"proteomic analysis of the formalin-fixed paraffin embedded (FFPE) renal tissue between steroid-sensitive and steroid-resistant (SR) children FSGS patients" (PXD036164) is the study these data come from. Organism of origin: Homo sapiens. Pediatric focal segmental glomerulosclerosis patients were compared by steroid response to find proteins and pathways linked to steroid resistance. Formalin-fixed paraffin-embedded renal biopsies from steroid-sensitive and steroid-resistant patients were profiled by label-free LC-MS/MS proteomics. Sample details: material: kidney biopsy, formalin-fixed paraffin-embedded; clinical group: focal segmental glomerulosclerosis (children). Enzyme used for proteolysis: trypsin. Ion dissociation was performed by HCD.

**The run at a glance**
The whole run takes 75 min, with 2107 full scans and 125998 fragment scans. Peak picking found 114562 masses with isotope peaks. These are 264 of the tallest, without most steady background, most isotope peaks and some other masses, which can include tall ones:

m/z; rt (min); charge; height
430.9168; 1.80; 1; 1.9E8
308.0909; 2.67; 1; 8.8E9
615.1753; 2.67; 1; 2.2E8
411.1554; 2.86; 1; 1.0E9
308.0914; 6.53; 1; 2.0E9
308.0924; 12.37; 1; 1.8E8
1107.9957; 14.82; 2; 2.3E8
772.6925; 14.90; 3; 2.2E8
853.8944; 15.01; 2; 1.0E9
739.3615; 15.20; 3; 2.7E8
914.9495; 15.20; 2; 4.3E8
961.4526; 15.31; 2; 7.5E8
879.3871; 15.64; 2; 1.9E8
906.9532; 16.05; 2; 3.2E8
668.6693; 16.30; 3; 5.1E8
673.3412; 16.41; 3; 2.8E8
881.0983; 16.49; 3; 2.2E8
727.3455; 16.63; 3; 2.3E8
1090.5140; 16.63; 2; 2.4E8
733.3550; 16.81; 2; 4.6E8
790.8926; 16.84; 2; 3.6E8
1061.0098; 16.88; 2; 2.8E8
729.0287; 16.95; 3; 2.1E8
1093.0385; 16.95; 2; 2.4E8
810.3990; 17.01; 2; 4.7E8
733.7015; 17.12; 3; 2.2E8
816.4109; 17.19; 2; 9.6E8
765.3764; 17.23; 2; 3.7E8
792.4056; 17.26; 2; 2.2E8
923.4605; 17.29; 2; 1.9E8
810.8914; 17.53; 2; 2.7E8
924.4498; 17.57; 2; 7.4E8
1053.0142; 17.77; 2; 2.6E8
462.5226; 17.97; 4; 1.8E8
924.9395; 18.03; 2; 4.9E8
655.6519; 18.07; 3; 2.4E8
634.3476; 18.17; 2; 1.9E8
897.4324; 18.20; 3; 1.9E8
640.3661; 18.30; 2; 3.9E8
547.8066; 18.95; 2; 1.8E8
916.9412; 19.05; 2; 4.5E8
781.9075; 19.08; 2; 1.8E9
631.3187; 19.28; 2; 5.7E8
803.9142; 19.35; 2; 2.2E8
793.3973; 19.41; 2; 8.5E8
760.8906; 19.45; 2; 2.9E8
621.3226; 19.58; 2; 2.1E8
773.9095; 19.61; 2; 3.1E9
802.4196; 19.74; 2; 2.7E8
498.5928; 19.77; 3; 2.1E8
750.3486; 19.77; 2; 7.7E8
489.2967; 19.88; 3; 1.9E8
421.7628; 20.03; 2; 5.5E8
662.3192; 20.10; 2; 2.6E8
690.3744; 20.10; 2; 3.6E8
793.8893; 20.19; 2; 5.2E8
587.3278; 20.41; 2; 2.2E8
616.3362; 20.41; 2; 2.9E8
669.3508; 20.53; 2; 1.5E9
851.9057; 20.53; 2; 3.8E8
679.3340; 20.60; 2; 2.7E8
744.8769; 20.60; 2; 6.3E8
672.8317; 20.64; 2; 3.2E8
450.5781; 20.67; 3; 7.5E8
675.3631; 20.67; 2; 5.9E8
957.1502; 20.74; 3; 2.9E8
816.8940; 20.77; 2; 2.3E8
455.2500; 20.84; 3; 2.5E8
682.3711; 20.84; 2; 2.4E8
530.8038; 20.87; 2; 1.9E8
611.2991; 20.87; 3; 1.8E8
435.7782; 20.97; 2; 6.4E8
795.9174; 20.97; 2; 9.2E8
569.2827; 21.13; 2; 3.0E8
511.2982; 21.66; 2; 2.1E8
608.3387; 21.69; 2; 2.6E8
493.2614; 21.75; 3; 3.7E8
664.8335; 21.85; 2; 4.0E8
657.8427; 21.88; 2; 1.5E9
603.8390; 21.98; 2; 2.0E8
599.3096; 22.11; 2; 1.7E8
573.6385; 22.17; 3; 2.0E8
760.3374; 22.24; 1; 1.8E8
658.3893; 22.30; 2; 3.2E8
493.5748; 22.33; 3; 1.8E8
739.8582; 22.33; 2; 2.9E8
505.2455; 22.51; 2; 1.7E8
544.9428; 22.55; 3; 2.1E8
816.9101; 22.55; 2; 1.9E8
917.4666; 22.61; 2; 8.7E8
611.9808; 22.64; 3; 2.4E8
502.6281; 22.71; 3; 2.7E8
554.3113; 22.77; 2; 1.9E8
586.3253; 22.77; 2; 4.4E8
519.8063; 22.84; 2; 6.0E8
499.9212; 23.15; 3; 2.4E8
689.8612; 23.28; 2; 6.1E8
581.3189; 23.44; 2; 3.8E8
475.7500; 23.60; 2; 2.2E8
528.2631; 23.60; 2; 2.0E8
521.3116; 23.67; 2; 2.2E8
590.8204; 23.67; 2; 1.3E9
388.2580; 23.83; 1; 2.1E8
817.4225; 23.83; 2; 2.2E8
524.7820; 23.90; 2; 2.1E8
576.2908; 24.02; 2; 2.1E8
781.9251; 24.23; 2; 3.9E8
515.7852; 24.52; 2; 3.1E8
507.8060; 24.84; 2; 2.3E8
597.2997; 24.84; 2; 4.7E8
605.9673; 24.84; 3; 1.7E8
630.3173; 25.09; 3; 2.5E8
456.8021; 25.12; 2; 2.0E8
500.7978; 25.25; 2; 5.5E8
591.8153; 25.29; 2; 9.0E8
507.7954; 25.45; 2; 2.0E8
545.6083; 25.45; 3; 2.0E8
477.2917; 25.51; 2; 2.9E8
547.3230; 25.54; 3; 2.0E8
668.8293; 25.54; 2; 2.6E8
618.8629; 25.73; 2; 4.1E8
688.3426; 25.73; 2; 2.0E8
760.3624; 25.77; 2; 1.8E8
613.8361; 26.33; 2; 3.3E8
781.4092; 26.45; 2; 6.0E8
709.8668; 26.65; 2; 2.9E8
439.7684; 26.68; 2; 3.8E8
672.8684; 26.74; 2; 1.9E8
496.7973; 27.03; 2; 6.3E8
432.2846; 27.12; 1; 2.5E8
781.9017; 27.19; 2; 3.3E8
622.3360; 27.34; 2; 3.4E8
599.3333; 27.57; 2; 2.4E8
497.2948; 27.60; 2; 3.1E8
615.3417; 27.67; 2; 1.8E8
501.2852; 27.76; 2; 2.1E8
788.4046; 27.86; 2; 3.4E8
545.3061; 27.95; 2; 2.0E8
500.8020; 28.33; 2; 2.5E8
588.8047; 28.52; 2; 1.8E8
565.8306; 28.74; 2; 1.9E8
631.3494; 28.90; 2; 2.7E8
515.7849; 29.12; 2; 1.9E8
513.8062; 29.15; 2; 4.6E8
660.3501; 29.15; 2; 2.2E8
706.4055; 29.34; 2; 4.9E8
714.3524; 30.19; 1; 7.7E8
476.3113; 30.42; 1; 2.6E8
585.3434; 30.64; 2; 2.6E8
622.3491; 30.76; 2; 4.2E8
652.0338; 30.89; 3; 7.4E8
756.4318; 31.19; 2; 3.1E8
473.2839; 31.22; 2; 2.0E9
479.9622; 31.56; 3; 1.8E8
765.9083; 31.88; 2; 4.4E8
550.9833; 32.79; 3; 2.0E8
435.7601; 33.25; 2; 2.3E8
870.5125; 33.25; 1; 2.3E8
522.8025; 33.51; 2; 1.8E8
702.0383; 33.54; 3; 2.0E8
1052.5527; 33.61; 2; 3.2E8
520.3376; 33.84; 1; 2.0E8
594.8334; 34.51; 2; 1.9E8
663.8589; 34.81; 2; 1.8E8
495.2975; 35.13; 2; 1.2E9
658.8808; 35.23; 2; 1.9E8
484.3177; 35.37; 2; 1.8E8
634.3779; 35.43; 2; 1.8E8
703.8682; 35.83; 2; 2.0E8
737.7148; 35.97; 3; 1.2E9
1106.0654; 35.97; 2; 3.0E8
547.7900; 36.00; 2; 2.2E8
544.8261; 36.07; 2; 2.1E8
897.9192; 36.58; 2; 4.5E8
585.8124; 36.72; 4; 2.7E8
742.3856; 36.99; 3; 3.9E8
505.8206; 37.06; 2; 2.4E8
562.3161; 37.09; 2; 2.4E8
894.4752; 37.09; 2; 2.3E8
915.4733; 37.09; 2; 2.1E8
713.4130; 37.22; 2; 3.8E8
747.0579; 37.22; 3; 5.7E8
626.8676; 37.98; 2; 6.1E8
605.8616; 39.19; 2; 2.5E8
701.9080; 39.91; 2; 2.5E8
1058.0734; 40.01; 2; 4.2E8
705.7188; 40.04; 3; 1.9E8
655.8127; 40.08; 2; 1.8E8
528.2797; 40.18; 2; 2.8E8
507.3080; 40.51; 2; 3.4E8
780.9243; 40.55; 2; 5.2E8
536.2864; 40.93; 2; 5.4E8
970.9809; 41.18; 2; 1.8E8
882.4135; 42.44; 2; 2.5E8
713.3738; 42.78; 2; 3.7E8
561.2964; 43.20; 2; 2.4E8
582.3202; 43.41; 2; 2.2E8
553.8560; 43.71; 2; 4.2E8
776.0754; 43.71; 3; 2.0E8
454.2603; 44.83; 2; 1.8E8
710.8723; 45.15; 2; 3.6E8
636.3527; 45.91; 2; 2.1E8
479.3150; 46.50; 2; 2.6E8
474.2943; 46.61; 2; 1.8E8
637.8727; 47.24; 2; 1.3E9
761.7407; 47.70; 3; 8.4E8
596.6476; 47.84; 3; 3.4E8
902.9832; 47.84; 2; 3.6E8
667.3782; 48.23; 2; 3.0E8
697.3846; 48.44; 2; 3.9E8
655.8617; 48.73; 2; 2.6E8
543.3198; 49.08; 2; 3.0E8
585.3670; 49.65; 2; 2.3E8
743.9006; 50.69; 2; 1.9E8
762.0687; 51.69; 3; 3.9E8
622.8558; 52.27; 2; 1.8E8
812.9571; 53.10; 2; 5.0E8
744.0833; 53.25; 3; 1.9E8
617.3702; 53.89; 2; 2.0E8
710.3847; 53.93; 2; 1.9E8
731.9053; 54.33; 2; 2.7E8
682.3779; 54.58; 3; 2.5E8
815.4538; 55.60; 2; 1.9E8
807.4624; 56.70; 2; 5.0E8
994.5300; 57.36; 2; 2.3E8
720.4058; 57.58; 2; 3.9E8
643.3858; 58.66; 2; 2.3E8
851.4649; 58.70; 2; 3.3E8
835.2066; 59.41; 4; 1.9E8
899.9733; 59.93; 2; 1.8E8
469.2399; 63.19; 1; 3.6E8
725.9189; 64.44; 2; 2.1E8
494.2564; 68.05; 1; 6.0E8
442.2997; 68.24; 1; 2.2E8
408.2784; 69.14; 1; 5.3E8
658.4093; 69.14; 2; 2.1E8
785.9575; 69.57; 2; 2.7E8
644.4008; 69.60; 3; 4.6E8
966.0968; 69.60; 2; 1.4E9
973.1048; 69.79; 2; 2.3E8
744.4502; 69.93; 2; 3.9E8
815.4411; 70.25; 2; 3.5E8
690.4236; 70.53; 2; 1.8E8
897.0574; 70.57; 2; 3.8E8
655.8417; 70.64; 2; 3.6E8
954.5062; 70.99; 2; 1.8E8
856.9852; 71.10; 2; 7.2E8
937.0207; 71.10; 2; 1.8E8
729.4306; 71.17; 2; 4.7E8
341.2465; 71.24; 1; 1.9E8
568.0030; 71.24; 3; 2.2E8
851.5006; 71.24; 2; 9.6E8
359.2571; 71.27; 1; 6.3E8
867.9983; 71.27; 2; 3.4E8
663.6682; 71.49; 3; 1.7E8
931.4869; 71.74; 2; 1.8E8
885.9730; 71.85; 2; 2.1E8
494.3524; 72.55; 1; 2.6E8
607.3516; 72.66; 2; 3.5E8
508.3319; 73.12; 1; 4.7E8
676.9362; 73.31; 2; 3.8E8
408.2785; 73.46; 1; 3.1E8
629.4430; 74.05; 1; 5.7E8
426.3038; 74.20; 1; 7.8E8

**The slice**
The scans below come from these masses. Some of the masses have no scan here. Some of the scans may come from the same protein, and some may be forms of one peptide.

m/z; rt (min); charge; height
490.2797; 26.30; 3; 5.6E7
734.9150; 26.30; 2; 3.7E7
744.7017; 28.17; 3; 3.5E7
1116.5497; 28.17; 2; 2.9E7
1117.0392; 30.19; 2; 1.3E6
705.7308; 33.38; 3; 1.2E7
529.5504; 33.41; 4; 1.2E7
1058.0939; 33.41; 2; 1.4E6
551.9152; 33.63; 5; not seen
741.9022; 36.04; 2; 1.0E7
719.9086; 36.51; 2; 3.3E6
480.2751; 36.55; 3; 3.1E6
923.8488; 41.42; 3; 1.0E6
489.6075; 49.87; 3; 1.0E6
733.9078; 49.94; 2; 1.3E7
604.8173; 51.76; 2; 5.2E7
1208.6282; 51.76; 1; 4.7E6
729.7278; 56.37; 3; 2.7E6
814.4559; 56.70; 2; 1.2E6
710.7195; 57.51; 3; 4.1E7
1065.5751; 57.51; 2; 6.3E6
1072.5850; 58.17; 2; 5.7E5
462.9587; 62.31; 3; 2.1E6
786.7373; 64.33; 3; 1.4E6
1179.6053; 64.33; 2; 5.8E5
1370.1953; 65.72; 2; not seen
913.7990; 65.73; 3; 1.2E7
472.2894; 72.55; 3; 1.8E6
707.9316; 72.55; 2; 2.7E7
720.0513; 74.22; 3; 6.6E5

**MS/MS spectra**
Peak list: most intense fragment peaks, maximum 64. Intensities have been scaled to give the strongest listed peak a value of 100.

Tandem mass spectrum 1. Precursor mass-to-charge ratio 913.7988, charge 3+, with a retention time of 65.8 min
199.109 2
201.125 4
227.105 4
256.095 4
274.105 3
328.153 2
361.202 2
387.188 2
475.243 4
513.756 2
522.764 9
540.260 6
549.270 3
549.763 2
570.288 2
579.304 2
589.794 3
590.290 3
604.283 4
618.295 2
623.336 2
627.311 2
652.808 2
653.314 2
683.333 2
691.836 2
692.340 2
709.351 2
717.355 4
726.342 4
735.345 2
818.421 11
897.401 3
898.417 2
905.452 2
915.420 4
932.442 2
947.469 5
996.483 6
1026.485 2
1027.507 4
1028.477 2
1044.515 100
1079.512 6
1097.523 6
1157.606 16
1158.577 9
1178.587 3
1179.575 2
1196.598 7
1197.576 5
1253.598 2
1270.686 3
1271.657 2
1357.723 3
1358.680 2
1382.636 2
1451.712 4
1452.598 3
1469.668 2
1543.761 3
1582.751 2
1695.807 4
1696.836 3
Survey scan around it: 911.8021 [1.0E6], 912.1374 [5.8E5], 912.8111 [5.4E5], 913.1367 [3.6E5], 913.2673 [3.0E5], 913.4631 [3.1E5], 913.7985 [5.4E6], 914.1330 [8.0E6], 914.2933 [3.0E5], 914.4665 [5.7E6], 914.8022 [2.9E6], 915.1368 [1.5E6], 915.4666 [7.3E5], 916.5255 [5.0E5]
Explained peaks: 199.11 internal PE-CO | 201.13 internal VT | 227.11 internal PE | 256.10 internal GES-H2O | 274.11 internal GES | 328.15 internal PET | 361.20 y2 | 387.19 internal TVGE | 475.24 y3 | 513.76 y8-H2O^2 | 522.76 y8^2 | 540.26 b9-H2O^2 | 549.27 b9^2 | 570.29 y9-H2O^2 | 579.30 y9^2 | 589.79 b10-H2O^2 | 590.29 b10-NH3^2 | 604.28 y4 | 618.30 b11-H2O^2 | 623.34 b5 | 627.31 b11^2 | 691.84 b12^2 | 692.34 b12^2 iso1 | 717.36 y5 | 726.34 b13-H2O^2 | 735.35 b13^2 | 818.42 y6 | 897.40 b7 | 947.47 y7 | 996.48 b8 | 1026.49 y8-H2O | 1044.52 y8 | 1079.51 b9-H2O | 1097.52 b9 | 1157.61 y9 | 1178.59 b10-H2O | 1179.58 y20^2 | 1196.60 b10 | 1253.60 b11 | 1270.69 y10 | 1357.72 y11 | 1382.64 b12 | 1469.67 b13 | 1543.76 y13 | 1582.75 b14
Candidate: FPHLQNC[+57.0215]VTVGESLLPETLENWR (confidence 99%)

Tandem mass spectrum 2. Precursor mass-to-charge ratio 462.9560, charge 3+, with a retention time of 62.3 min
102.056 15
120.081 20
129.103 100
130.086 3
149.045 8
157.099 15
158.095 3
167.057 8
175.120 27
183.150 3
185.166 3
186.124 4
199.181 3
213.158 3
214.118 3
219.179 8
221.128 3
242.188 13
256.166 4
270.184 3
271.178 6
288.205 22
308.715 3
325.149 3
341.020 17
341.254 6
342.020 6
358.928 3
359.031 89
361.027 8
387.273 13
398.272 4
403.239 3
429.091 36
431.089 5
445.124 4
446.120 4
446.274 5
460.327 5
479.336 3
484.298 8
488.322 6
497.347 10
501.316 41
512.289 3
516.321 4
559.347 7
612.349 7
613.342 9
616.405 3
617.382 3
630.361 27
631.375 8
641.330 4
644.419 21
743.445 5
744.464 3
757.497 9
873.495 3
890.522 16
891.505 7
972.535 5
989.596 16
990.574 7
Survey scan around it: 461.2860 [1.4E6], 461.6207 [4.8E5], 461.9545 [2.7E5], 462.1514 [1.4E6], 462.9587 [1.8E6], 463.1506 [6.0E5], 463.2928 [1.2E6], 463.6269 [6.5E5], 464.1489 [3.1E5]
Explained peaks: 102.06 imm. E | 120.08 imm. F | 129.10 a2 | 157.10 b2 | 158.10 y1-NH3 | 175.12 y1 | 242.19 a3 | 270.18 b3 | 271.18 y2-NH3 | 288.21 y2 | 341.25 internal VLK | 387.27 y3 | 398.27 b4 | 479.34 b5-H2O | 484.30 y4-NH3 | 497.35 b5 | 501.32 y4 | 559.35 y9^2 | 612.35 y5-H2O | 613.34 y5-NH3 | 630.36 y5 | 644.42 b6 | 743.45 y6 | 757.50 b7 | 873.50 y7-NH3 | 890.52 y7 | 989.60 y8
Candidate: GVLKVFLENVIR (confidence 90%)

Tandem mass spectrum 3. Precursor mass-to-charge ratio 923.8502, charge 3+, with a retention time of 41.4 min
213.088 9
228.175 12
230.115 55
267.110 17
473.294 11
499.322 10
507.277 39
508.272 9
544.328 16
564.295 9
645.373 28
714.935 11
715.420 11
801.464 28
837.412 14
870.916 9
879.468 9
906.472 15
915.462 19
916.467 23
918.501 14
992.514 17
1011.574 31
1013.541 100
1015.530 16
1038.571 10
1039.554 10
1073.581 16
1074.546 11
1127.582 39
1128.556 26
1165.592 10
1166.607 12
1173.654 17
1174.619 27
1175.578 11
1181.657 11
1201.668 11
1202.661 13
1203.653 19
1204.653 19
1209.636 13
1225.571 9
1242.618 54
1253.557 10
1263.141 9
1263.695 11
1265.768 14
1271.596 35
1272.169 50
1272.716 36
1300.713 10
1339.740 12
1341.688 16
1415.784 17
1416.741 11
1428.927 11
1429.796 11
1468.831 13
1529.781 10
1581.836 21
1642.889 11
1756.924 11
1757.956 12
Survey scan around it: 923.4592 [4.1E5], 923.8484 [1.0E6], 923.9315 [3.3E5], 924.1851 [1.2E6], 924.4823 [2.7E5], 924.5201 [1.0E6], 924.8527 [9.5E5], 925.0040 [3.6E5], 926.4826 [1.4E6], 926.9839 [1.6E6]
Explained peaks: 228.18 b2 | 473.29 y4 | 507.28 y9^2 | 544.33 y5 | 564.30 y10^2 | 645.37 y6 | 714.94 b13^2 | 801.46 y7 | 916.47 y8 | 918.50 b17-H2O^2 | 1013.54 y9 | 1127.58 y10 | 1166.61 y21^2 | 1225.57 y11-NH3 | 1242.62 y11 | 1263.14 y23-NH3^2 | 1265.77 b12 | 1341.69 y12
Candidate: VKPIRPIGIFSGYVDNPDK[+27.9949]TAANIR (confidence 40%)

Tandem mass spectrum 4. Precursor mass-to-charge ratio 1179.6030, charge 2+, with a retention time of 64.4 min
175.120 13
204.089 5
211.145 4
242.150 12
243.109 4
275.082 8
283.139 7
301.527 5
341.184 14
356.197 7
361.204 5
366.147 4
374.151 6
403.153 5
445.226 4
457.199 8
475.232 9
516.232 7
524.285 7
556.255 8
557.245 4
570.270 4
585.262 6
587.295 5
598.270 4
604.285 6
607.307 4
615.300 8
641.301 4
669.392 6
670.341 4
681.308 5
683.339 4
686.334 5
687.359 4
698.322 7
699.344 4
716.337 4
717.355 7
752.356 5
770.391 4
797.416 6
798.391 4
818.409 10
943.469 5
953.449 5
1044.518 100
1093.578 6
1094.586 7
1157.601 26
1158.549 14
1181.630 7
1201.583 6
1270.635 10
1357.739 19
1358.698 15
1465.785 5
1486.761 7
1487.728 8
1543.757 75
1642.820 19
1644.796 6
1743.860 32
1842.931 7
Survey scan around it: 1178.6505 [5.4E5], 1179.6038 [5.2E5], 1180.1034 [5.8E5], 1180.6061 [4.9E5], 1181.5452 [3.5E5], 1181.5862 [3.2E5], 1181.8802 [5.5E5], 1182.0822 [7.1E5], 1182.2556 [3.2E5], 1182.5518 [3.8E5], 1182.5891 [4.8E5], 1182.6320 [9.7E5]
Relative to scan 1, the neutral mass is about 381.18 Da lighter. The peaks in common include scan 1's y2, y4, y5, y6, y8, y9 and y13. Moved by the same mass: that scan's b5 to 242.15 (b2 here), b8 to 615.30 (b5 here), b9 to 716.34 (b6 here), b14 to 1201.58 (b11 here).
Explained peaks: 175.12 y1 | 211.15 internal LP | 242.15 b2 | 243.11 internal QN | 275.08 internal NC[+57.0215] | 356.20 b3 | 361.20 y2 | 374.15 internal NC[+57.0215]V | 516.23 b4 | 587.30 a5 | 598.27 b5-NH3 | 604.29 y4 | 615.30 b5 | 670.34 y11-H2O^2 | 698.32 b6-H2O | 699.34 y5-H2O | 716.34 b6 | 717.36 y5 | 798.39 b7-NH3 | 818.41 y6 | 1044.52 y8 | 1157.60 y9 | 1201.58 b11 | 1486.76 y12 | 1543.76 y13 | 1642.82 y14 | 1743.86 y15 | 1842.93 y16
Candidate: LQNC[+57.0215]VTVGESLLPETLENWR (confidence 99%)

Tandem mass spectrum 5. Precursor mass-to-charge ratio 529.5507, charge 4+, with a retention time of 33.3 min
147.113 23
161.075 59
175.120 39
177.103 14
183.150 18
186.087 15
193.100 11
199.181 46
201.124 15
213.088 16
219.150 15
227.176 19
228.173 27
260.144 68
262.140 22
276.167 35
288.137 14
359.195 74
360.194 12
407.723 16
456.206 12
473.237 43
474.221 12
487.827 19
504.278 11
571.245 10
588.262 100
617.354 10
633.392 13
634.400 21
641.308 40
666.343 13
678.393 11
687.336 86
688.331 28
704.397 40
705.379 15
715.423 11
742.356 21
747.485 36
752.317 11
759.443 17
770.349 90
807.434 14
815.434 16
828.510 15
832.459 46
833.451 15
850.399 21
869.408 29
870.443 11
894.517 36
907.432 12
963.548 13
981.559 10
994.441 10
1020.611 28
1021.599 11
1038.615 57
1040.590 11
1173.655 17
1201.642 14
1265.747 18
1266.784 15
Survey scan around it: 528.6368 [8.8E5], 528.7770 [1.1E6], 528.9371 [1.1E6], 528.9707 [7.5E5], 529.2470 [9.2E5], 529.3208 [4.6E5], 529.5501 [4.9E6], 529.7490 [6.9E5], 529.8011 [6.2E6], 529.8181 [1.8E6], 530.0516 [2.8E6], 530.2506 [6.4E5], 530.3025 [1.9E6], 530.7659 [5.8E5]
Explained peaks: 147.11 y1 | 228.17 b2 | 262.14 y2 | 359.20 y3 | 456.21 y4-NH3 | 473.24 y4 | 487.83 b9^2 | 571.25 y5-NH3 | 588.26 y5 | 633.39 b12^2 | 687.34 y6 | 850.40 y7 | 907.43 y8 | 994.44 y9
Candidate: VKPIRPIGIFSGYVDNPDK (confidence 99%)

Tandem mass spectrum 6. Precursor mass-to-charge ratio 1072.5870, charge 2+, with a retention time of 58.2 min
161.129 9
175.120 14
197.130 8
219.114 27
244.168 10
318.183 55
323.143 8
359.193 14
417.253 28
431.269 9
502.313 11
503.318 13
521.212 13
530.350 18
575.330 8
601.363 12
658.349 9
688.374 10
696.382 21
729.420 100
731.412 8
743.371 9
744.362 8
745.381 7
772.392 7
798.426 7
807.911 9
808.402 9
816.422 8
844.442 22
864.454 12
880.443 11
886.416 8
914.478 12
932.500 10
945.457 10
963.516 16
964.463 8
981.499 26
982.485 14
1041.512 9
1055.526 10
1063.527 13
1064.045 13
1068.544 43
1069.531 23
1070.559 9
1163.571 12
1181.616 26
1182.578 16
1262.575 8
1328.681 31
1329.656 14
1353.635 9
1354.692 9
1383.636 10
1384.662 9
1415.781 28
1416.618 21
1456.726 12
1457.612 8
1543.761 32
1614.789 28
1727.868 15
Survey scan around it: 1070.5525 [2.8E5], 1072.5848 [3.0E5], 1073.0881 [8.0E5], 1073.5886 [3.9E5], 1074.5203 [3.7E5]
Explained peaks: -
Candidate: unknown

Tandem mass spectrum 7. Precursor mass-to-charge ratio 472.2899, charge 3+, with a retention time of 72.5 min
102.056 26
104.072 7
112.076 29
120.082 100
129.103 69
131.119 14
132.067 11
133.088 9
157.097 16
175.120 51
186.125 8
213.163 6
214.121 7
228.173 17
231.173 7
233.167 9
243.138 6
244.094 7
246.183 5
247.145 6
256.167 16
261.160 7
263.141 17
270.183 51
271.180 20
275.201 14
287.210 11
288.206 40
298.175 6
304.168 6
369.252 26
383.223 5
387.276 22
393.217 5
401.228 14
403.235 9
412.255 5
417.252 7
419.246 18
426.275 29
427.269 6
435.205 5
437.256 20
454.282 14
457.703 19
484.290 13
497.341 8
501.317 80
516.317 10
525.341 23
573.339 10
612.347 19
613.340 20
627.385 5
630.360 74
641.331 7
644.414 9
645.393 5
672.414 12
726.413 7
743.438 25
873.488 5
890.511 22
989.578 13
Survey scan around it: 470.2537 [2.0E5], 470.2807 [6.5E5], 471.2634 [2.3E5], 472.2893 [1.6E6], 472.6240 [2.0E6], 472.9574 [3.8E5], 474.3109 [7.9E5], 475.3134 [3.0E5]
Compared with scan 2, this peptide measures about 28.00 Da heavier. Recurring here: scan 2's y1, y2, y3, y4, y5, y6, y7 and y8. Moved by the same mass, divided by the ion's charge: that scan's b4 to 426.28, b5 to 525.34, b6 to 672.41, y9^2 to 573.34.
Explained peaks: 102.06 imm. E | 120.08 imm. F | 129.10 a2 | 157.10 b2 | 175.12 y1 | 186.13 internal NV-CO | 213.16 internal VL | 214.12 internal NV | 228.17 internal K[+27.9949]V-CO | 233.17 internal FL-CO | 244.09 internal EN | 247.15 internal VF | 256.17 internal K[+27.9949]V | 261.16 internal FL | 270.18 b3 | 271.18 y2-NH3 | 288.21 y2 | 369.25 internal VLK[+27.9949] | 387.28 y3 | 403.24 internal K[+27.9949]VF | 426.28 b4 | 484.29 y4-NH3 | 501.32 y4 | 516.32 internal LK[+27.9949]VF | 525.34 b5 | 573.34 y9^2 | 612.35 y5-H2O | 613.34 y5-NH3 | 630.36 y5 | 644.41 a6 | 672.41 b6 | 726.41 y6-NH3 | 743.44 y6 | 873.49 y7-NH3 | 890.51 y7 | 989.58 y8
Candidate: GVLK[+27.9949]VFLENVIR (confidence 85%)

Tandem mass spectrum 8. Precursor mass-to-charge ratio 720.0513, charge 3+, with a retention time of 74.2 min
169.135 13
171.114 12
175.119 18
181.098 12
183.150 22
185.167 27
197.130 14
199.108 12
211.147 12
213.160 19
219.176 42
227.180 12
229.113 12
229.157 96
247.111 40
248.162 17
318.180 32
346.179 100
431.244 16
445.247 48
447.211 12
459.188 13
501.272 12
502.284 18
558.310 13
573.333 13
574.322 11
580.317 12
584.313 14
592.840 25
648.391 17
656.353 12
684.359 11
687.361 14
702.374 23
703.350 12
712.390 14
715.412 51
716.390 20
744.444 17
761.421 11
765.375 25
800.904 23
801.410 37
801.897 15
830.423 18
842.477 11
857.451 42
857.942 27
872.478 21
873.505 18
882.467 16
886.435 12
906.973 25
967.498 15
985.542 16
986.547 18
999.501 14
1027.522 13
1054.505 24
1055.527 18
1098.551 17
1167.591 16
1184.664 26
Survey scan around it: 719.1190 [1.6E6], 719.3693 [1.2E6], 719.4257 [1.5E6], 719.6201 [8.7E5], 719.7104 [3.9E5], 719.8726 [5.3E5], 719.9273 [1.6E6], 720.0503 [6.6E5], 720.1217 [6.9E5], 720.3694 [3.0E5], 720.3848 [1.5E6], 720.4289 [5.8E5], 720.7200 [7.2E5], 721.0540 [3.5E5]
Explained peaks: 247.11 b2 | 248.16 y2 | 318.18 a3 | 346.18 b3 | 445.25 b4 | 584.31 y10^2 | 656.35 b12-NH3^2 | 715.41 y6 | 716.39 b7 | 765.38 y13^2 | 800.90 y14^2 | 801.41 y14^2 iso1 | 830.42 y7 | 857.45 y15^2 | 906.97 y16^2 | 967.50 y8 | 1054.51 y9 | 1167.59 y10
Candidate: [+27.9949]-AFVVLASQFLSHDPEQLTK (confidence 85%)

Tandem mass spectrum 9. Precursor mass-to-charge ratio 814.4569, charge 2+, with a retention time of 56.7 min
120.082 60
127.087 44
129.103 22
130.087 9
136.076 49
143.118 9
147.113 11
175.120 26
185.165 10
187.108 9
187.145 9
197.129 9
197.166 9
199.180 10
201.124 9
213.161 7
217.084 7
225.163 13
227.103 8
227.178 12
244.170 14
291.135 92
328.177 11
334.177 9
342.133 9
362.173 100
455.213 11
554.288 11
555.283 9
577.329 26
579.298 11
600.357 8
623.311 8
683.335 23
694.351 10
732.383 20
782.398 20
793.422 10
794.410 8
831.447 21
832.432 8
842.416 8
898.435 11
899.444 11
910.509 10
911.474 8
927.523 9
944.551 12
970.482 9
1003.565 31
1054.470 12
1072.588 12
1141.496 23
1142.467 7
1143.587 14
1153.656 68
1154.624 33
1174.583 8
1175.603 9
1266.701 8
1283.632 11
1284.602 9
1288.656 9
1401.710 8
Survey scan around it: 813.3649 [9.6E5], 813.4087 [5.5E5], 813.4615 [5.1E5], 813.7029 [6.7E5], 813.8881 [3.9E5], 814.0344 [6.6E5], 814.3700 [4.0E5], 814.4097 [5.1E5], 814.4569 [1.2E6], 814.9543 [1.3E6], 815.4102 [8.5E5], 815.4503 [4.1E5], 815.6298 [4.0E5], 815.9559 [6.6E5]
Explained peaks: 129.10 y1-H2O | 130.09 y1-NH3 | 136.08 imm. Y | 147.11 y1 | 244.17 y2 | 291.14 b2 | 334.18 a3 | 342.13 internal PED | 362.17 b3 | 455.21 internal LPED | 554.29 internal PEDLV | 577.33 y10^2 | 1153.66 y10
Candidate: [+27.9949]-VYALPEDLVEVKPK (confidence 30%)

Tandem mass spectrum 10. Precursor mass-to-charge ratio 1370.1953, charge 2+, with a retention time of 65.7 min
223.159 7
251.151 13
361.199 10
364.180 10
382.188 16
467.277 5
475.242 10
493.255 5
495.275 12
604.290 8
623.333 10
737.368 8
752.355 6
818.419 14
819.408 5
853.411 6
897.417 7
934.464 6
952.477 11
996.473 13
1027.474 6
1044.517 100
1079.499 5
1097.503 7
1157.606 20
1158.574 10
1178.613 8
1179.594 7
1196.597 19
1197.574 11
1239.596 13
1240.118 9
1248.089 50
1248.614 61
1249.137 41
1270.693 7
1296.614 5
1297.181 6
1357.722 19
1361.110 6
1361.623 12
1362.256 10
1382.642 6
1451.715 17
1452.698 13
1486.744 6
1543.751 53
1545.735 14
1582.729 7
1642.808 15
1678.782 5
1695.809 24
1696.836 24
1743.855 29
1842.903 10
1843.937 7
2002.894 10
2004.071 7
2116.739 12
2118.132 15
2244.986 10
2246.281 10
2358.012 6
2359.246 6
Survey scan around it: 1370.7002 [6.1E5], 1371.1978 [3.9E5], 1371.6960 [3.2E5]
The same neutral mass as scan 1, in a different charge state and at about the same time. The peaks in common include that scan's y4, y6, y8, y9, y10, y11, y13 and y20^2.
Explained peaks: 251.15 internal HL | 361.20 y2 | 364.18 b3-H2O | 382.19 b3 | 467.28 a4 | 475.24 y3 | 493.26 internal HLQN | 495.28 b4 | 604.29 y4 | 623.33 b5 | 737.37 b6 | 818.42 y6 | 897.42 b7 | 952.48 b17-H2O^2 | 996.47 b8 | 1027.47 y8-NH3 | 1044.52 y8 | 1079.50 b9-H2O | 1097.50 b9 | 1157.61 y9 | 1179.59 y20^2 | 1196.60 b10 | 1239.60 y21-NH3^2 | 1270.69 y10 | 1357.72 y11 | 1382.64 b12 | 1486.74 y12 | 1543.75 y13
Candidate: FPHLQNC[+57.0215]VTVGESLLPETLENWR (confidence 99%)

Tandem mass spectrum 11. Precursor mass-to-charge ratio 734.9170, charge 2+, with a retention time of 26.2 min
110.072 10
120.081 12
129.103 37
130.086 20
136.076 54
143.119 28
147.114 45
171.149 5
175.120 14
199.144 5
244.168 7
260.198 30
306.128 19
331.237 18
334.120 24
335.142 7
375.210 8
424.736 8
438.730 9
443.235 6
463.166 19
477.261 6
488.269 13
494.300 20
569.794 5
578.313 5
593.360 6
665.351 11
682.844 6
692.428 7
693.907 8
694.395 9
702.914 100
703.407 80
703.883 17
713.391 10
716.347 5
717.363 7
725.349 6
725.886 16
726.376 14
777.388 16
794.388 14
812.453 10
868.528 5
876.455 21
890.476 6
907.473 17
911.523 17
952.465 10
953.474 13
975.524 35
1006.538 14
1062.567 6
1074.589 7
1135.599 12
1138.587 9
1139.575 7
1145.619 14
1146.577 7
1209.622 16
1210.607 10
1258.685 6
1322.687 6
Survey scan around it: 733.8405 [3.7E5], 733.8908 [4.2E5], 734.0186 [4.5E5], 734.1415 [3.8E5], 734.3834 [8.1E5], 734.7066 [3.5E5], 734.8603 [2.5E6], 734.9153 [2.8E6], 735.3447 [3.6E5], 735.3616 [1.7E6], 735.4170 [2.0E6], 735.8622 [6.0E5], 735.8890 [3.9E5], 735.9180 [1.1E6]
Explained peaks: 129.10 y1-H2O | 130.09 y1-NH3 | 136.08 imm. Y | 147.11 y1 | 244.17 b2 | 260.20 y2 | 331.24 y3 | 438.73 b8^2 | 488.27 b9^2 | 494.30 y4 | 569.79 b10^2 | 593.36 y5 | 692.43 y6 | 702.91 precursor-CH4SO^2 | 713.39 b7-CH4SO | 777.39 b7 | 812.45 b8-CH4SO | 876.46 b8 | 911.52 b9-CH4SO | 975.52 b9 | 1074.59 b10-CH4SO | 1138.59 b10 | 1145.62 b11-CH4SO | 1209.62 b11
Candidate: K[+14.0157]TVTAM[+15.9949]DVVYALK (confidence 90%)

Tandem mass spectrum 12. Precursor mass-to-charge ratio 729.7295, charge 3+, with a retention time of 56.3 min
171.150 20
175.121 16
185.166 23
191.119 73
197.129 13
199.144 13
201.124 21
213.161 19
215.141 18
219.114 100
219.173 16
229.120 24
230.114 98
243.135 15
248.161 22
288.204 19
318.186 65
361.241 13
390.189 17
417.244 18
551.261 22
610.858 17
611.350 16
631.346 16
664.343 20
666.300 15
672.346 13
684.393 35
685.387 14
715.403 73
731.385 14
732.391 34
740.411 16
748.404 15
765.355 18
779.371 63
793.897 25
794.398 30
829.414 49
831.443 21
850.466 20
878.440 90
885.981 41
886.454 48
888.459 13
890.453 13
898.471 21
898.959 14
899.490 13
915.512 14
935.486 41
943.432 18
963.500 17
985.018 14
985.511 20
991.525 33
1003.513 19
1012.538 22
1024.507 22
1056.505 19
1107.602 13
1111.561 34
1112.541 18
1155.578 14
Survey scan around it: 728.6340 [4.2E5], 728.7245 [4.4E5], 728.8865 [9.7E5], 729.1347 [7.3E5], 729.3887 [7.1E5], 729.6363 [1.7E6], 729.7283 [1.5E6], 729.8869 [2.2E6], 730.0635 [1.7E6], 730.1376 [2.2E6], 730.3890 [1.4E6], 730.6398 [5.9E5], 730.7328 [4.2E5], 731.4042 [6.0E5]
Explained peaks: 191.12 a2 | 219.11 b2 | 248.16 y2 | 318.19 b3 | 361.24 y3 | 417.24 b4 | 715.40 y6 | 793.90 y13^2 | 794.40 y13^2 iso1 | 829.41 y14^2 | 935.49 y16^2 | 985.02 y17^2 | 985.51 y17^2 iso1 | 1024.51 y8
Candidate: AFVVLASQFLSH[+57.0215]DPEQLTK (confidence 70%) / AFVVLASQFLSHD[+57.0215]PEQLTK (confidence 5%)
Same sequence; the site is what is uncertain.

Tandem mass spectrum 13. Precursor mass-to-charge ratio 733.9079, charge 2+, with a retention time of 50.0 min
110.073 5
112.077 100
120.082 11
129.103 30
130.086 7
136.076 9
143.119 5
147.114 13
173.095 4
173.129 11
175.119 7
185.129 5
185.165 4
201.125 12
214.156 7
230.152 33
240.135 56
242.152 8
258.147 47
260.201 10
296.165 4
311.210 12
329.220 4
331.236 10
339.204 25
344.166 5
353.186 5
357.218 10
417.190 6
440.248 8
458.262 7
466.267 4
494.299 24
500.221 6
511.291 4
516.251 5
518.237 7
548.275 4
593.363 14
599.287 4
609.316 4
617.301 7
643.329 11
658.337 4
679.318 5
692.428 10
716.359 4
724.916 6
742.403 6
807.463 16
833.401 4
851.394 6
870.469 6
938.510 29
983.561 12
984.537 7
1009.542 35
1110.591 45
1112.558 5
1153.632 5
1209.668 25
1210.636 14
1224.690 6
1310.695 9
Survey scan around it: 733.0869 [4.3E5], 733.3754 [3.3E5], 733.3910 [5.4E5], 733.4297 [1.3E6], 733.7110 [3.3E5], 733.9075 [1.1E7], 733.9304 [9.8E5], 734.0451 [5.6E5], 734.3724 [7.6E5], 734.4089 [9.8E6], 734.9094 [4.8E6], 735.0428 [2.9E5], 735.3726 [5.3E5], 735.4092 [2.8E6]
Relative to scan 11, the neutral mass is about 2.02 Da lighter. Recurring here: scan 11's y1, y2, y3, y4, y5 and y6.
Explained peaks: 129.10 a1 | 130.09 y1-NH3 | 136.08 imm. Y | 147.11 y1 | 173.13 internal TV-CO | 185.13 internal AL | 201.13 internal TV | 230.15 a2 | 240.14 b2-H2O | 258.15 b2 | 260.20 y2 | 329.22 a3 | 331.24 y3 | 339.20 b3-H2O | 357.22 b3 | 440.25 b4-H2O | 458.26 b4 | 494.30 y4 | 511.29 b5-H2O | 593.36 y5 | 692.43 y6 | 807.46 y7 | 938.51 y8 | 1009.54 y9 | 1110.59 y10 | 1209.67 y11 | 1310.70 y12
Candidate: K[+27.9949]TVTAMDVVYALK (confidence 90%)

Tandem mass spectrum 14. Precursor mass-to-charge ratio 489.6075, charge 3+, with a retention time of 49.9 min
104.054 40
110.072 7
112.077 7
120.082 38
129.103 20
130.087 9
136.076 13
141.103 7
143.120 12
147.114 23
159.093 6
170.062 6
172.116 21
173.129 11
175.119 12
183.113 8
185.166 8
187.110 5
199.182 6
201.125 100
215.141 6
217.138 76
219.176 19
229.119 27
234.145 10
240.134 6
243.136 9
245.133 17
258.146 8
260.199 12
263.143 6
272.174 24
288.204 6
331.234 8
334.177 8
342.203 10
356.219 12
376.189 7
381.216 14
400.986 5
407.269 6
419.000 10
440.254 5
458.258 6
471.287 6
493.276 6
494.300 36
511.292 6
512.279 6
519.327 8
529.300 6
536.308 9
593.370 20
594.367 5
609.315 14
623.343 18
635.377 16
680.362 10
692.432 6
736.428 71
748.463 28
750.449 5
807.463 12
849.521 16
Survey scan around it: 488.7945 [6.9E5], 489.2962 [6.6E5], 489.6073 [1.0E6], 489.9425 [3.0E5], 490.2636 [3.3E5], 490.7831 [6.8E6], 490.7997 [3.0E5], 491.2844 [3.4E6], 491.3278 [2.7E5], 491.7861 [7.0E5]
Same neutral mass as scan 13, at another charge and at about the same time. Recurring here: that scan's b4, y1, y2, y3, y4, y5, y6 and y7.
Explained peaks: 104.05 imm. M | 129.10 a1 | 130.09 y1-NH3 | 136.08 imm. Y | 147.11 y1 | 240.13 b2-H2O | 258.15 b2 | 260.20 y2 | 331.23 y3 | 334.18 internal VYA | 440.25 b4-H2O | 458.26 b4 | 494.30 y4 | 511.29 b5-H2O | 512.28 b5-NH3 | 529.30 b5 | 593.37 y5 | 692.43 y6 | 807.46 y7
Candidate: K[+27.9949]TVTAMDVVYALK (confidence 55%) / [+27.9949]-KTVTAMDVVYALK (confidence 35%)
Same sequence; the site is what is uncertain.

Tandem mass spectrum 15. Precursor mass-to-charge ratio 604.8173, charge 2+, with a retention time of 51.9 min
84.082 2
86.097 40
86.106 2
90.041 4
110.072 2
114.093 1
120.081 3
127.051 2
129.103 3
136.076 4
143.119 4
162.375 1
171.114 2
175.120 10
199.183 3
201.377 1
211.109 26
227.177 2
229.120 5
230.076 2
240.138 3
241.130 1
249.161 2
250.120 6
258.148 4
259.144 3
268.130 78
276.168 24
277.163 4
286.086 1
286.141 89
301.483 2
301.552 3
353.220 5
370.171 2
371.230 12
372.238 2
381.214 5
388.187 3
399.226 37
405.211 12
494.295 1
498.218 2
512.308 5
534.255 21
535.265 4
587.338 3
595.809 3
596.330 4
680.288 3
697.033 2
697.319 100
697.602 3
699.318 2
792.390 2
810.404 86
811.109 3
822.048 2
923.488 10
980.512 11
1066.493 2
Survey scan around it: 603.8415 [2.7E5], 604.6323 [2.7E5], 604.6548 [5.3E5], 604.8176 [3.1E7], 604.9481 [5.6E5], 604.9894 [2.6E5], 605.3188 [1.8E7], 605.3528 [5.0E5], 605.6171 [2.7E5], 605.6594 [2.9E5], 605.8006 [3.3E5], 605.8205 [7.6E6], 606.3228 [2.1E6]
Explained peaks: 86.10 imm. L/I | 114.09 a1 | 136.08 imm. Y | 143.12 internal GL-CO | 171.11 internal GL | 175.12 y1 | 199.18 internal LI-CO | 211.11 b2-H2O | 227.18 internal LI | 229.12 b2 | 258.15 a3 | 259.14 y2-NH3 | 268.13 b3-H2O | 276.17 y2 | 286.14 b3 | 371.23 a4 | 381.21 b4-H2O | 388.19 y3-NH3 | 399.23 b4 | 405.21 y3 | 494.30 b5-H2O | 512.31 b5 | 534.26 y4 | 595.81 precursor-H2O^2 | 680.29 y5-NH3 | 697.32 y5 | 792.39 y6-H2O | 810.40 y6 | 923.49 y7 | 980.51 y8
Candidate: [+27.9949]-ISGLIYEETR (confidence 90%)

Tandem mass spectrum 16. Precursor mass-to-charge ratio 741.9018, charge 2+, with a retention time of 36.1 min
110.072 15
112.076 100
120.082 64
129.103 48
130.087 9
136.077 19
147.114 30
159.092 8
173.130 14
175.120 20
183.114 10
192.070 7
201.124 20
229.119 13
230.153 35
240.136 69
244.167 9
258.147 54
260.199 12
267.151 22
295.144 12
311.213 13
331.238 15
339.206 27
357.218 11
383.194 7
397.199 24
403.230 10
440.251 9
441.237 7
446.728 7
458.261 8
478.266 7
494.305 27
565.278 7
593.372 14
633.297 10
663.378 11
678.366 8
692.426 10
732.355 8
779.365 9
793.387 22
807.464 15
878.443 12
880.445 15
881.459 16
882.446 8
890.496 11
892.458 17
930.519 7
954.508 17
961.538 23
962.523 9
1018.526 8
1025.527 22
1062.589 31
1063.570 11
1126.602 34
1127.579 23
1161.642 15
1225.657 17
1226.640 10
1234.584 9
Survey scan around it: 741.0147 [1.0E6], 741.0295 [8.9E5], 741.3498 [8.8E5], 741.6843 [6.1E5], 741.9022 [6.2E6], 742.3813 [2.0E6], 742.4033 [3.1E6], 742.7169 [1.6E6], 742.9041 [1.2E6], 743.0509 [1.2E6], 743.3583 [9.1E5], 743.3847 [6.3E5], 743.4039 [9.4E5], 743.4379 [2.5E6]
Relative to scan 13, the neutral mass is about 15.99 Da heavier. Shared peaks include scan 13's b4, y1, y2, y3, y4, y5, y6 and y7. Moved by the same mass: scan 13's y8 to 954.51, y9 to 1025.53, y10 to 1126.60, y11 to 1225.66.
Explained peaks: 129.10 a1 | 130.09 y1-NH3 | 136.08 imm. Y | 147.11 y1 | 173.13 internal TV-CO | 183.11 internal TV-H2O | 201.12 internal TV | 230.15 a2 | 240.14 b2-H2O | 258.15 b2 | 260.20 y2 | 331.24 y3 | 339.21 b3-H2O | 357.22 b3 | 440.25 b4-H2O | 441.24 b4-NH3 | 458.26 b4 | 494.31 y4 | 593.37 y5 | 692.43 y6 | 807.46 y7 | 954.51 y8 | 961.54 y9-CH4SO | 1025.53 y9 | 1062.59 y10-CH4SO | 1126.60 y10 | 1225.66 y11
Candidate: K[+27.9949]TVTAM[+15.9949]DVVYALK (confidence 90%)

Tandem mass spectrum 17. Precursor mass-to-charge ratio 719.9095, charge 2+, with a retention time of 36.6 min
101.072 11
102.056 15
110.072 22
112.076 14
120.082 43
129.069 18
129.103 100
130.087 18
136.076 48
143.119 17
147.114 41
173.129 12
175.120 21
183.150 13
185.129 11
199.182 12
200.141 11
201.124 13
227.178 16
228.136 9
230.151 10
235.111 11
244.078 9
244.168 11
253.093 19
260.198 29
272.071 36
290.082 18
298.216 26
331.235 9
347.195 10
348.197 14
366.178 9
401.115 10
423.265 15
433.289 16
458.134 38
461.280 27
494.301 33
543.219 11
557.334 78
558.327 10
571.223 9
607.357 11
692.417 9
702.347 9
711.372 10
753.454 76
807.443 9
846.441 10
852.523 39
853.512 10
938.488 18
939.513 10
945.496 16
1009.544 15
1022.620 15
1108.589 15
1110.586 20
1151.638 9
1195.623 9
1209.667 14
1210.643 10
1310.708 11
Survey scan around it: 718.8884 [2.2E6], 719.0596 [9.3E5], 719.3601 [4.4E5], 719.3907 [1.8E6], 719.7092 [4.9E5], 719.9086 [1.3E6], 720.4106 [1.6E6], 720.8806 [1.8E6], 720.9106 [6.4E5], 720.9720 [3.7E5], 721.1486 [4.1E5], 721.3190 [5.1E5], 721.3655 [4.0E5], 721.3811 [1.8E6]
Compared with scan 13, the neutral mass is about 28.00 Da lighter. Shared peaks include scan 13's y1, y2, y3, y4, y9, y10, y11 and y12. Shifted by that mass: that scan's b2 to 230.15.
Explained peaks: 129.10 y1-H2O | 130.09 y1-NH3 | 136.08 imm. Y | 147.11 y1 | 230.15 b2 | 260.20 y2 | 331.24 y3 | 494.30 y4 | 846.44 b8 | 1009.54 y9 | 1108.59 b10 | 1110.59 y10 | 1209.67 y11 | 1310.71 y12
Candidate: KTVTAMDVVYALK (confidence 99%)
Probable co-eluting peptide: EC[+57.0215]EGIVPVPLAEK, 2+, precursor 720.88. Ions: 290.08 b2 | 347.20 y3 | 557.33 y5 | 753.45 y7 | 852.52 y8

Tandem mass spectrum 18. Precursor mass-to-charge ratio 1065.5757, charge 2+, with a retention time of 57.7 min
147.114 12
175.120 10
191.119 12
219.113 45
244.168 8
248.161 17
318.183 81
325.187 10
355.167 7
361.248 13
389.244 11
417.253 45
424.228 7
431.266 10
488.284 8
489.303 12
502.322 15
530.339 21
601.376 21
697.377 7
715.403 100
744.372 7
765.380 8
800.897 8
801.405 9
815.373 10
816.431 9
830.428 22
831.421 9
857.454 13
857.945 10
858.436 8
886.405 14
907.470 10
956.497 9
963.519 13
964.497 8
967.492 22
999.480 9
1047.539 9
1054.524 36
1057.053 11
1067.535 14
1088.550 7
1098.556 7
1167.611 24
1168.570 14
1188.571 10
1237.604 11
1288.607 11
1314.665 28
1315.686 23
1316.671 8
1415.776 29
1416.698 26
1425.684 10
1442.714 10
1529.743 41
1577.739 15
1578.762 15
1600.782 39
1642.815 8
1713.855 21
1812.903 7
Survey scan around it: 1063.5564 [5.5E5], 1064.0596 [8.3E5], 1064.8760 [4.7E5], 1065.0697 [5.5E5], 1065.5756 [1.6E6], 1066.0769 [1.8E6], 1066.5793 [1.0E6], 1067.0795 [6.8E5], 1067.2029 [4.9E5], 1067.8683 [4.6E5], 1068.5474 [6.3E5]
Compared with scan 8, this peptide measures about 28.00 Da lighter. The peaks in common include scan 8's y6, y7, y8, y9, y10, y13^2, y14^2 and y15^2. Shifted by that mass: that scan's b2 to 219.11, b3 to 318.18, b4 to 417.25.
Explained peaks: 147.11 y1 | 191.12 a2 | 219.11 b2 | 248.16 y2 | 318.18 b3 | 361.25 y3 | 417.25 b4 | 489.30 y4 | 530.34 b5 | 601.38 b6 | 697.38 y6-H2O | 715.40 y6 | 765.38 y13^2 | 800.90 y14^2 | 801.41 y14^2 iso1 | 830.43 y7 | 857.45 y15^2 | 956.50 y17^2 | 963.52 b9 | 967.49 y8 | 1054.52 y9 | 1057.05 precursor-NH3^2 | 1167.61 y10 | 1314.67 y11 | 1425.68 y12-NH3 | 1442.71 y12 | 1529.74 y13 | 1600.78 y14 | 1713.86 y15
Candidate: AFVVLASQFLSHDPEQLTK (confidence 99%)

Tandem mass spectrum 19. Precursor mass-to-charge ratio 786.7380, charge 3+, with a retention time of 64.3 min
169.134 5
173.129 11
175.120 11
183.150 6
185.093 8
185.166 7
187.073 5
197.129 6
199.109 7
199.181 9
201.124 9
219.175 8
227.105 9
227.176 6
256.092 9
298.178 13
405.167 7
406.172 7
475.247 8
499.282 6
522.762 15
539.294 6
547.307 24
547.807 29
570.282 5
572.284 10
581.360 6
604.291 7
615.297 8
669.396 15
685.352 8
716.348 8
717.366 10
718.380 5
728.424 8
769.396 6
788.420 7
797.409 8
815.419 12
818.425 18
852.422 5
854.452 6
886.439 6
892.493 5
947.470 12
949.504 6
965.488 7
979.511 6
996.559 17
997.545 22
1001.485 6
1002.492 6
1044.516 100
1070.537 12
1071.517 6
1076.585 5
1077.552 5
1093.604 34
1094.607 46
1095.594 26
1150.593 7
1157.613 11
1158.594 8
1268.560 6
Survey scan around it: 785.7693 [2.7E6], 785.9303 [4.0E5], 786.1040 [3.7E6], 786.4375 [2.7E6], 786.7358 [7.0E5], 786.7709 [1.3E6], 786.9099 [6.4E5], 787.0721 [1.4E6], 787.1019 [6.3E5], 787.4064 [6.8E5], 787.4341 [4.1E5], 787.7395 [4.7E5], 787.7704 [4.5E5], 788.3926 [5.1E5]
Same neutral mass as scan 4, in a different charge state and at about the same time. The peaks in common include scan 4's b5, b6, y1, y4, y6, y8 and y9.
Explained peaks: 175.12 y1 | 475.25 y3 | 522.76 y8^2 | 570.28 internal PETLE | 604.29 y4 | 615.30 b5 | 716.35 b6 | 797.41 b7-H2O | 815.42 b7 | 818.43 y6 | 947.47 y7 | 1001.49 b9 | 1002.49 b9 iso1 | 1044.52 y8 | 1157.61 y9
Candidate: LQNC[+57.0215]VTVGESLLPETLENWR (confidence 99%)

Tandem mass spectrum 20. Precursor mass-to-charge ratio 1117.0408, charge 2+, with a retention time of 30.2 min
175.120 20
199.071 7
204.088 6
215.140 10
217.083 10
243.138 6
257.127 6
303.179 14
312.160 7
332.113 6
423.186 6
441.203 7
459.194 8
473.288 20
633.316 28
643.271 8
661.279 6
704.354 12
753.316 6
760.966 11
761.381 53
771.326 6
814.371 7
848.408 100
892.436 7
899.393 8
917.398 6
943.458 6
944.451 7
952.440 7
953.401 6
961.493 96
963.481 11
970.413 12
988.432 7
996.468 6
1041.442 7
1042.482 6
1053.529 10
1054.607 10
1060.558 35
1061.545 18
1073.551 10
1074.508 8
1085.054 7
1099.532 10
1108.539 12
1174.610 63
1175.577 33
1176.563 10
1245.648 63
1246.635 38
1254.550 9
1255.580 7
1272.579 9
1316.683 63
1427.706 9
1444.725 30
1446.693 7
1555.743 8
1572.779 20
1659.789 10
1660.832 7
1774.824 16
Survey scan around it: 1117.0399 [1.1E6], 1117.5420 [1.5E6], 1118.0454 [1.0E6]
Explained peaks: 175.12 y1 | 199.07 internal SE-H2O | 215.14 a2 | 217.08 internal SE | 243.14 b2 | 257.13 internal QQ | 303.18 y2 | 312.16 b3-H2O | 332.11 internal SEN[+0.9840] | 441.20 b4-H2O | 473.29 y4 | 633.32 y5 | 643.27 b6-H2O | 661.28 b6 | 704.35 y6 | 761.38 y7 | 771.33 b7-H2O | 848.41 y8 | 899.39 b8-H2O | 917.40 b8 | 943.46 y18-H2O^2 | 944.45 y9-NH3 | 952.44 y18^2 | 961.49 y9 | 970.41 b9-H2O | 988.43 b9 | 1041.44 b10-H2O | 1060.56 y10 | 1108.54 precursor-NH3^2 | 1174.61 y11 | 1245.65 y12 | 1254.55 b12-H2O | 1272.58 b12 | 1316.68 y13 | 1427.71 y14-NH3 | 1444.73 y14 | 1555.74 y15-NH3 | 1572.78 y15
Candidate: ELSEN[+0.9840]SQQAANVLSGAC[+57.0215]GLQR (confidence 90%)

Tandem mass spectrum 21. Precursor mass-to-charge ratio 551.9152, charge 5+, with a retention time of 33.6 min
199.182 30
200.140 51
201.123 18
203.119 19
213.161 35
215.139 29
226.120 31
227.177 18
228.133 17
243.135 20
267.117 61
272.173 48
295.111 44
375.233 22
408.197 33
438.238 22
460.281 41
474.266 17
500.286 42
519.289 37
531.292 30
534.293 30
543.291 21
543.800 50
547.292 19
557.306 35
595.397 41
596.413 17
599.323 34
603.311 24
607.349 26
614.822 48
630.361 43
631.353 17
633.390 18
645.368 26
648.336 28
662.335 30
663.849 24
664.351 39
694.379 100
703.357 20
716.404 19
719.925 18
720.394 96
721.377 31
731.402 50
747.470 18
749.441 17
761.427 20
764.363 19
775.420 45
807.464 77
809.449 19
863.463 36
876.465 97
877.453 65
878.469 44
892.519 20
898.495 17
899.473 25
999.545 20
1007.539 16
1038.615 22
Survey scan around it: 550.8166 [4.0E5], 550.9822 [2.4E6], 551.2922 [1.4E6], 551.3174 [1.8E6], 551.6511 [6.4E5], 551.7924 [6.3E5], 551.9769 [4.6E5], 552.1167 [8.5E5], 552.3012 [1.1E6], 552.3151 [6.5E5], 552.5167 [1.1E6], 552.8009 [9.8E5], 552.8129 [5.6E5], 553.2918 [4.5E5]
Explained peaks: 500.29 y9^2 | 557.31 y10^2 | 614.82 y11^2 | 633.39 b12^2 | 645.37 y6 | 664.35 y12^2 | 721.38 y20^3 | 999.55 y9
Candidate: VKPIRPIGIFSGYVDNPDK[+14.0157]TAANIR (confidence 30%) / VKPIRPIGIFSGYVDNPD[+14.0157]KTAANIR (confidence 10%)
Same sequence; the site is what is uncertain.

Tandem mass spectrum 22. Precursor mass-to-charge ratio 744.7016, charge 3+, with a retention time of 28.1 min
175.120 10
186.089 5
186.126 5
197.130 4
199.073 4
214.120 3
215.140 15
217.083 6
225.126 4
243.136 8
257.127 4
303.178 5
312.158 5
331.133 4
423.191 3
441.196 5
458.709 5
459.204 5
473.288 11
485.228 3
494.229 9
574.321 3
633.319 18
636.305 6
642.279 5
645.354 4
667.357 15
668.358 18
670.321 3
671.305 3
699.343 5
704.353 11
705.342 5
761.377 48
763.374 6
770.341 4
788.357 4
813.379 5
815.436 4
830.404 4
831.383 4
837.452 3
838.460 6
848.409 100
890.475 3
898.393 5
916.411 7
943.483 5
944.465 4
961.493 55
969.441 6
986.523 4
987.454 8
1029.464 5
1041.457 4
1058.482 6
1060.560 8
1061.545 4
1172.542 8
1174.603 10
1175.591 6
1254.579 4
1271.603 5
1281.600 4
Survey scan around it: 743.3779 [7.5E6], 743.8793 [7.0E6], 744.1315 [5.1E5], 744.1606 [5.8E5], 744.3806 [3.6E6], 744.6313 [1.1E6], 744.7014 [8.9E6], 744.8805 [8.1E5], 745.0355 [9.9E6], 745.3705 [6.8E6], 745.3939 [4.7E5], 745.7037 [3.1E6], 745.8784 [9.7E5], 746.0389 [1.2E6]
Relative to scan 20, the neutral mass is about 0.98 Da lighter. The peaks in common include scan 20's y4, y5, y6, y7, y8, y9, y10 and y11. Moved by the same mass: that scan's b8 to 916.41, b9 to 987.45, b12 to 1271.60.
Explained peaks: 175.12 y1 | 186.09 internal AN | 186.13 internal NV-CO | 199.07 internal SE-H2O | 214.12 internal NV | 215.14 a2 | 217.08 internal SE | 225.13 b2-H2O | 243.14 b2 | 257.13 internal QQ | 303.18 y2 | 312.16 b3-H2O | 441.20 b4-H2O | 459.20 b4 | 473.29 y4 | 633.32 y5 | 642.28 b6-H2O | 704.35 y6 | 761.38 y7 | 770.34 b7-H2O | 788.36 b7 | 831.38 y8-NH3 | 848.41 y8 | 898.39 b8-H2O | 916.41 b8 | 943.48 y9-H2O | 944.47 y9-NH3 | 961.49 y9 | 969.44 b9-H2O | 987.45 b9 | 1041.46 b10-NH3 | 1058.48 b10 | 1060.56 y10 | 1172.54 b11 | 1174.60 y11 | 1254.58 b12-NH3 | 1271.60 b12
Candidate: ELSENSQQAANVLSGAC[+57.0215]GLQR (confidence 99%)

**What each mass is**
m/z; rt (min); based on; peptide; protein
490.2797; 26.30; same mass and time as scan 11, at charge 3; K[+14.0157]TVTAM[+15.9949]DVVYALK; H4C1
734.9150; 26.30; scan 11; K[+14.0157]TVTAM[+15.9949]DVVYALK; H4C1
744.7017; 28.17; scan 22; ELSENSQQAANVLSGAC[+57.0215]GLQR; ACSM2A
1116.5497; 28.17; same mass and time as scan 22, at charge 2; ELSENSQQAANVLSGAC[+57.0215]GLQR; ACSM2A
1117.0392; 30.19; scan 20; ELSEN[+0.9840]SQQAANVLSGAC[+57.0215]GLQR; ACSM2A
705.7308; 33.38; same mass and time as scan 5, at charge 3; VKPIRPIGIFSGYVDNPDK; ACSM2A
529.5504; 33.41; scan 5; VKPIRPIGIFSGYVDNPDK; ACSM2A
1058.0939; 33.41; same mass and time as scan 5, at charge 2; VKPIRPIGIFSGYVDNPDK; ACSM2A
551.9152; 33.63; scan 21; VKPIRPIGIFSGYVDNPDK[+14.0157]TAANIR (only a guess); ACSM2A, if the peptide is right
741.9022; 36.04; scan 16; K[+27.9949]TVTAM[+15.9949]DVVYALK; H4C1
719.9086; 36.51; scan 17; KTVTAMDVVYALK; H4C1
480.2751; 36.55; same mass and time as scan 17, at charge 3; KTVTAMDVVYALK; H4C1
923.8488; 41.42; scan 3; VKPIRPIGIFSGYVDNPDK[+27.9949]TAANIR (only a guess); ACSM2A, if the peptide is right
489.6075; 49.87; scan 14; K[+27.9949]TVTAMDVVYALK (site uncertain); H4C1
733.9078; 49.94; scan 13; K[+27.9949]TVTAMDVVYALK; H4C1
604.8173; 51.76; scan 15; [+27.9949]-ISGLIYEETR; H4C1
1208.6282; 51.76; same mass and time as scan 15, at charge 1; [+27.9949]-ISGLIYEETR; H4C1
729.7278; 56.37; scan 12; AFVVLASQFLSH[+57.0215]DPEQLTK (uncertain); ACSM2A, if the peptide is right
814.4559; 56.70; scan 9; [+27.9949]-VYALPEDLVEVKPK (only a guess); PLS3, if the peptide is right
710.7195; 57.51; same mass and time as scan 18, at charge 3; AFVVLASQFLSHDPEQLTK; ACSM2A
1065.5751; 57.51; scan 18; AFVVLASQFLSHDPEQLTK; ACSM2A
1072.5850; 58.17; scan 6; unknown; -
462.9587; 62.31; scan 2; GVLKVFLENVIR; H4C1
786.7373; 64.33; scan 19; LQNC[+57.0215]VTVGESLLPETLENWR; ACSM2A
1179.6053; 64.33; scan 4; LQNC[+57.0215]VTVGESLLPETLENWR; ACSM2A
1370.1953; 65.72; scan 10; FPHLQNC[+57.0215]VTVGESLLPETLENWR; ACSM2A
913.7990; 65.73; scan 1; FPHLQNC[+57.0215]VTVGESLLPETLENWR; ACSM2A
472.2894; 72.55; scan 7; GVLK[+27.9949]VFLENVIR; H4C1
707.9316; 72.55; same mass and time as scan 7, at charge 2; GVLK[+27.9949]VFLENVIR; H4C1
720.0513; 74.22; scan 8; [+27.9949]-AFVVLASQFLSHDPEQLTK; ACSM2A

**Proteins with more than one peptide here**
- Scans 1, 4, 5, 8, 10, 18, 19, 20 and 22: 5 peptides of Acyl-coenzyme A synthetase ACSM2A, mitochondrial (ACSM2A, Q08AH3). These scans cover residues 85-105, 328-350, 414-432 and 507-525 of its 577 residues. Scans 3, 12 and 21 may belong here too.
- Scans 2, 7, 11, 13, 14, 15, 16 and 17: 3 peptides of Histone H4 (H4C1, P62805). These scans cover residues 47-68 and 80-92 of its 103 residues.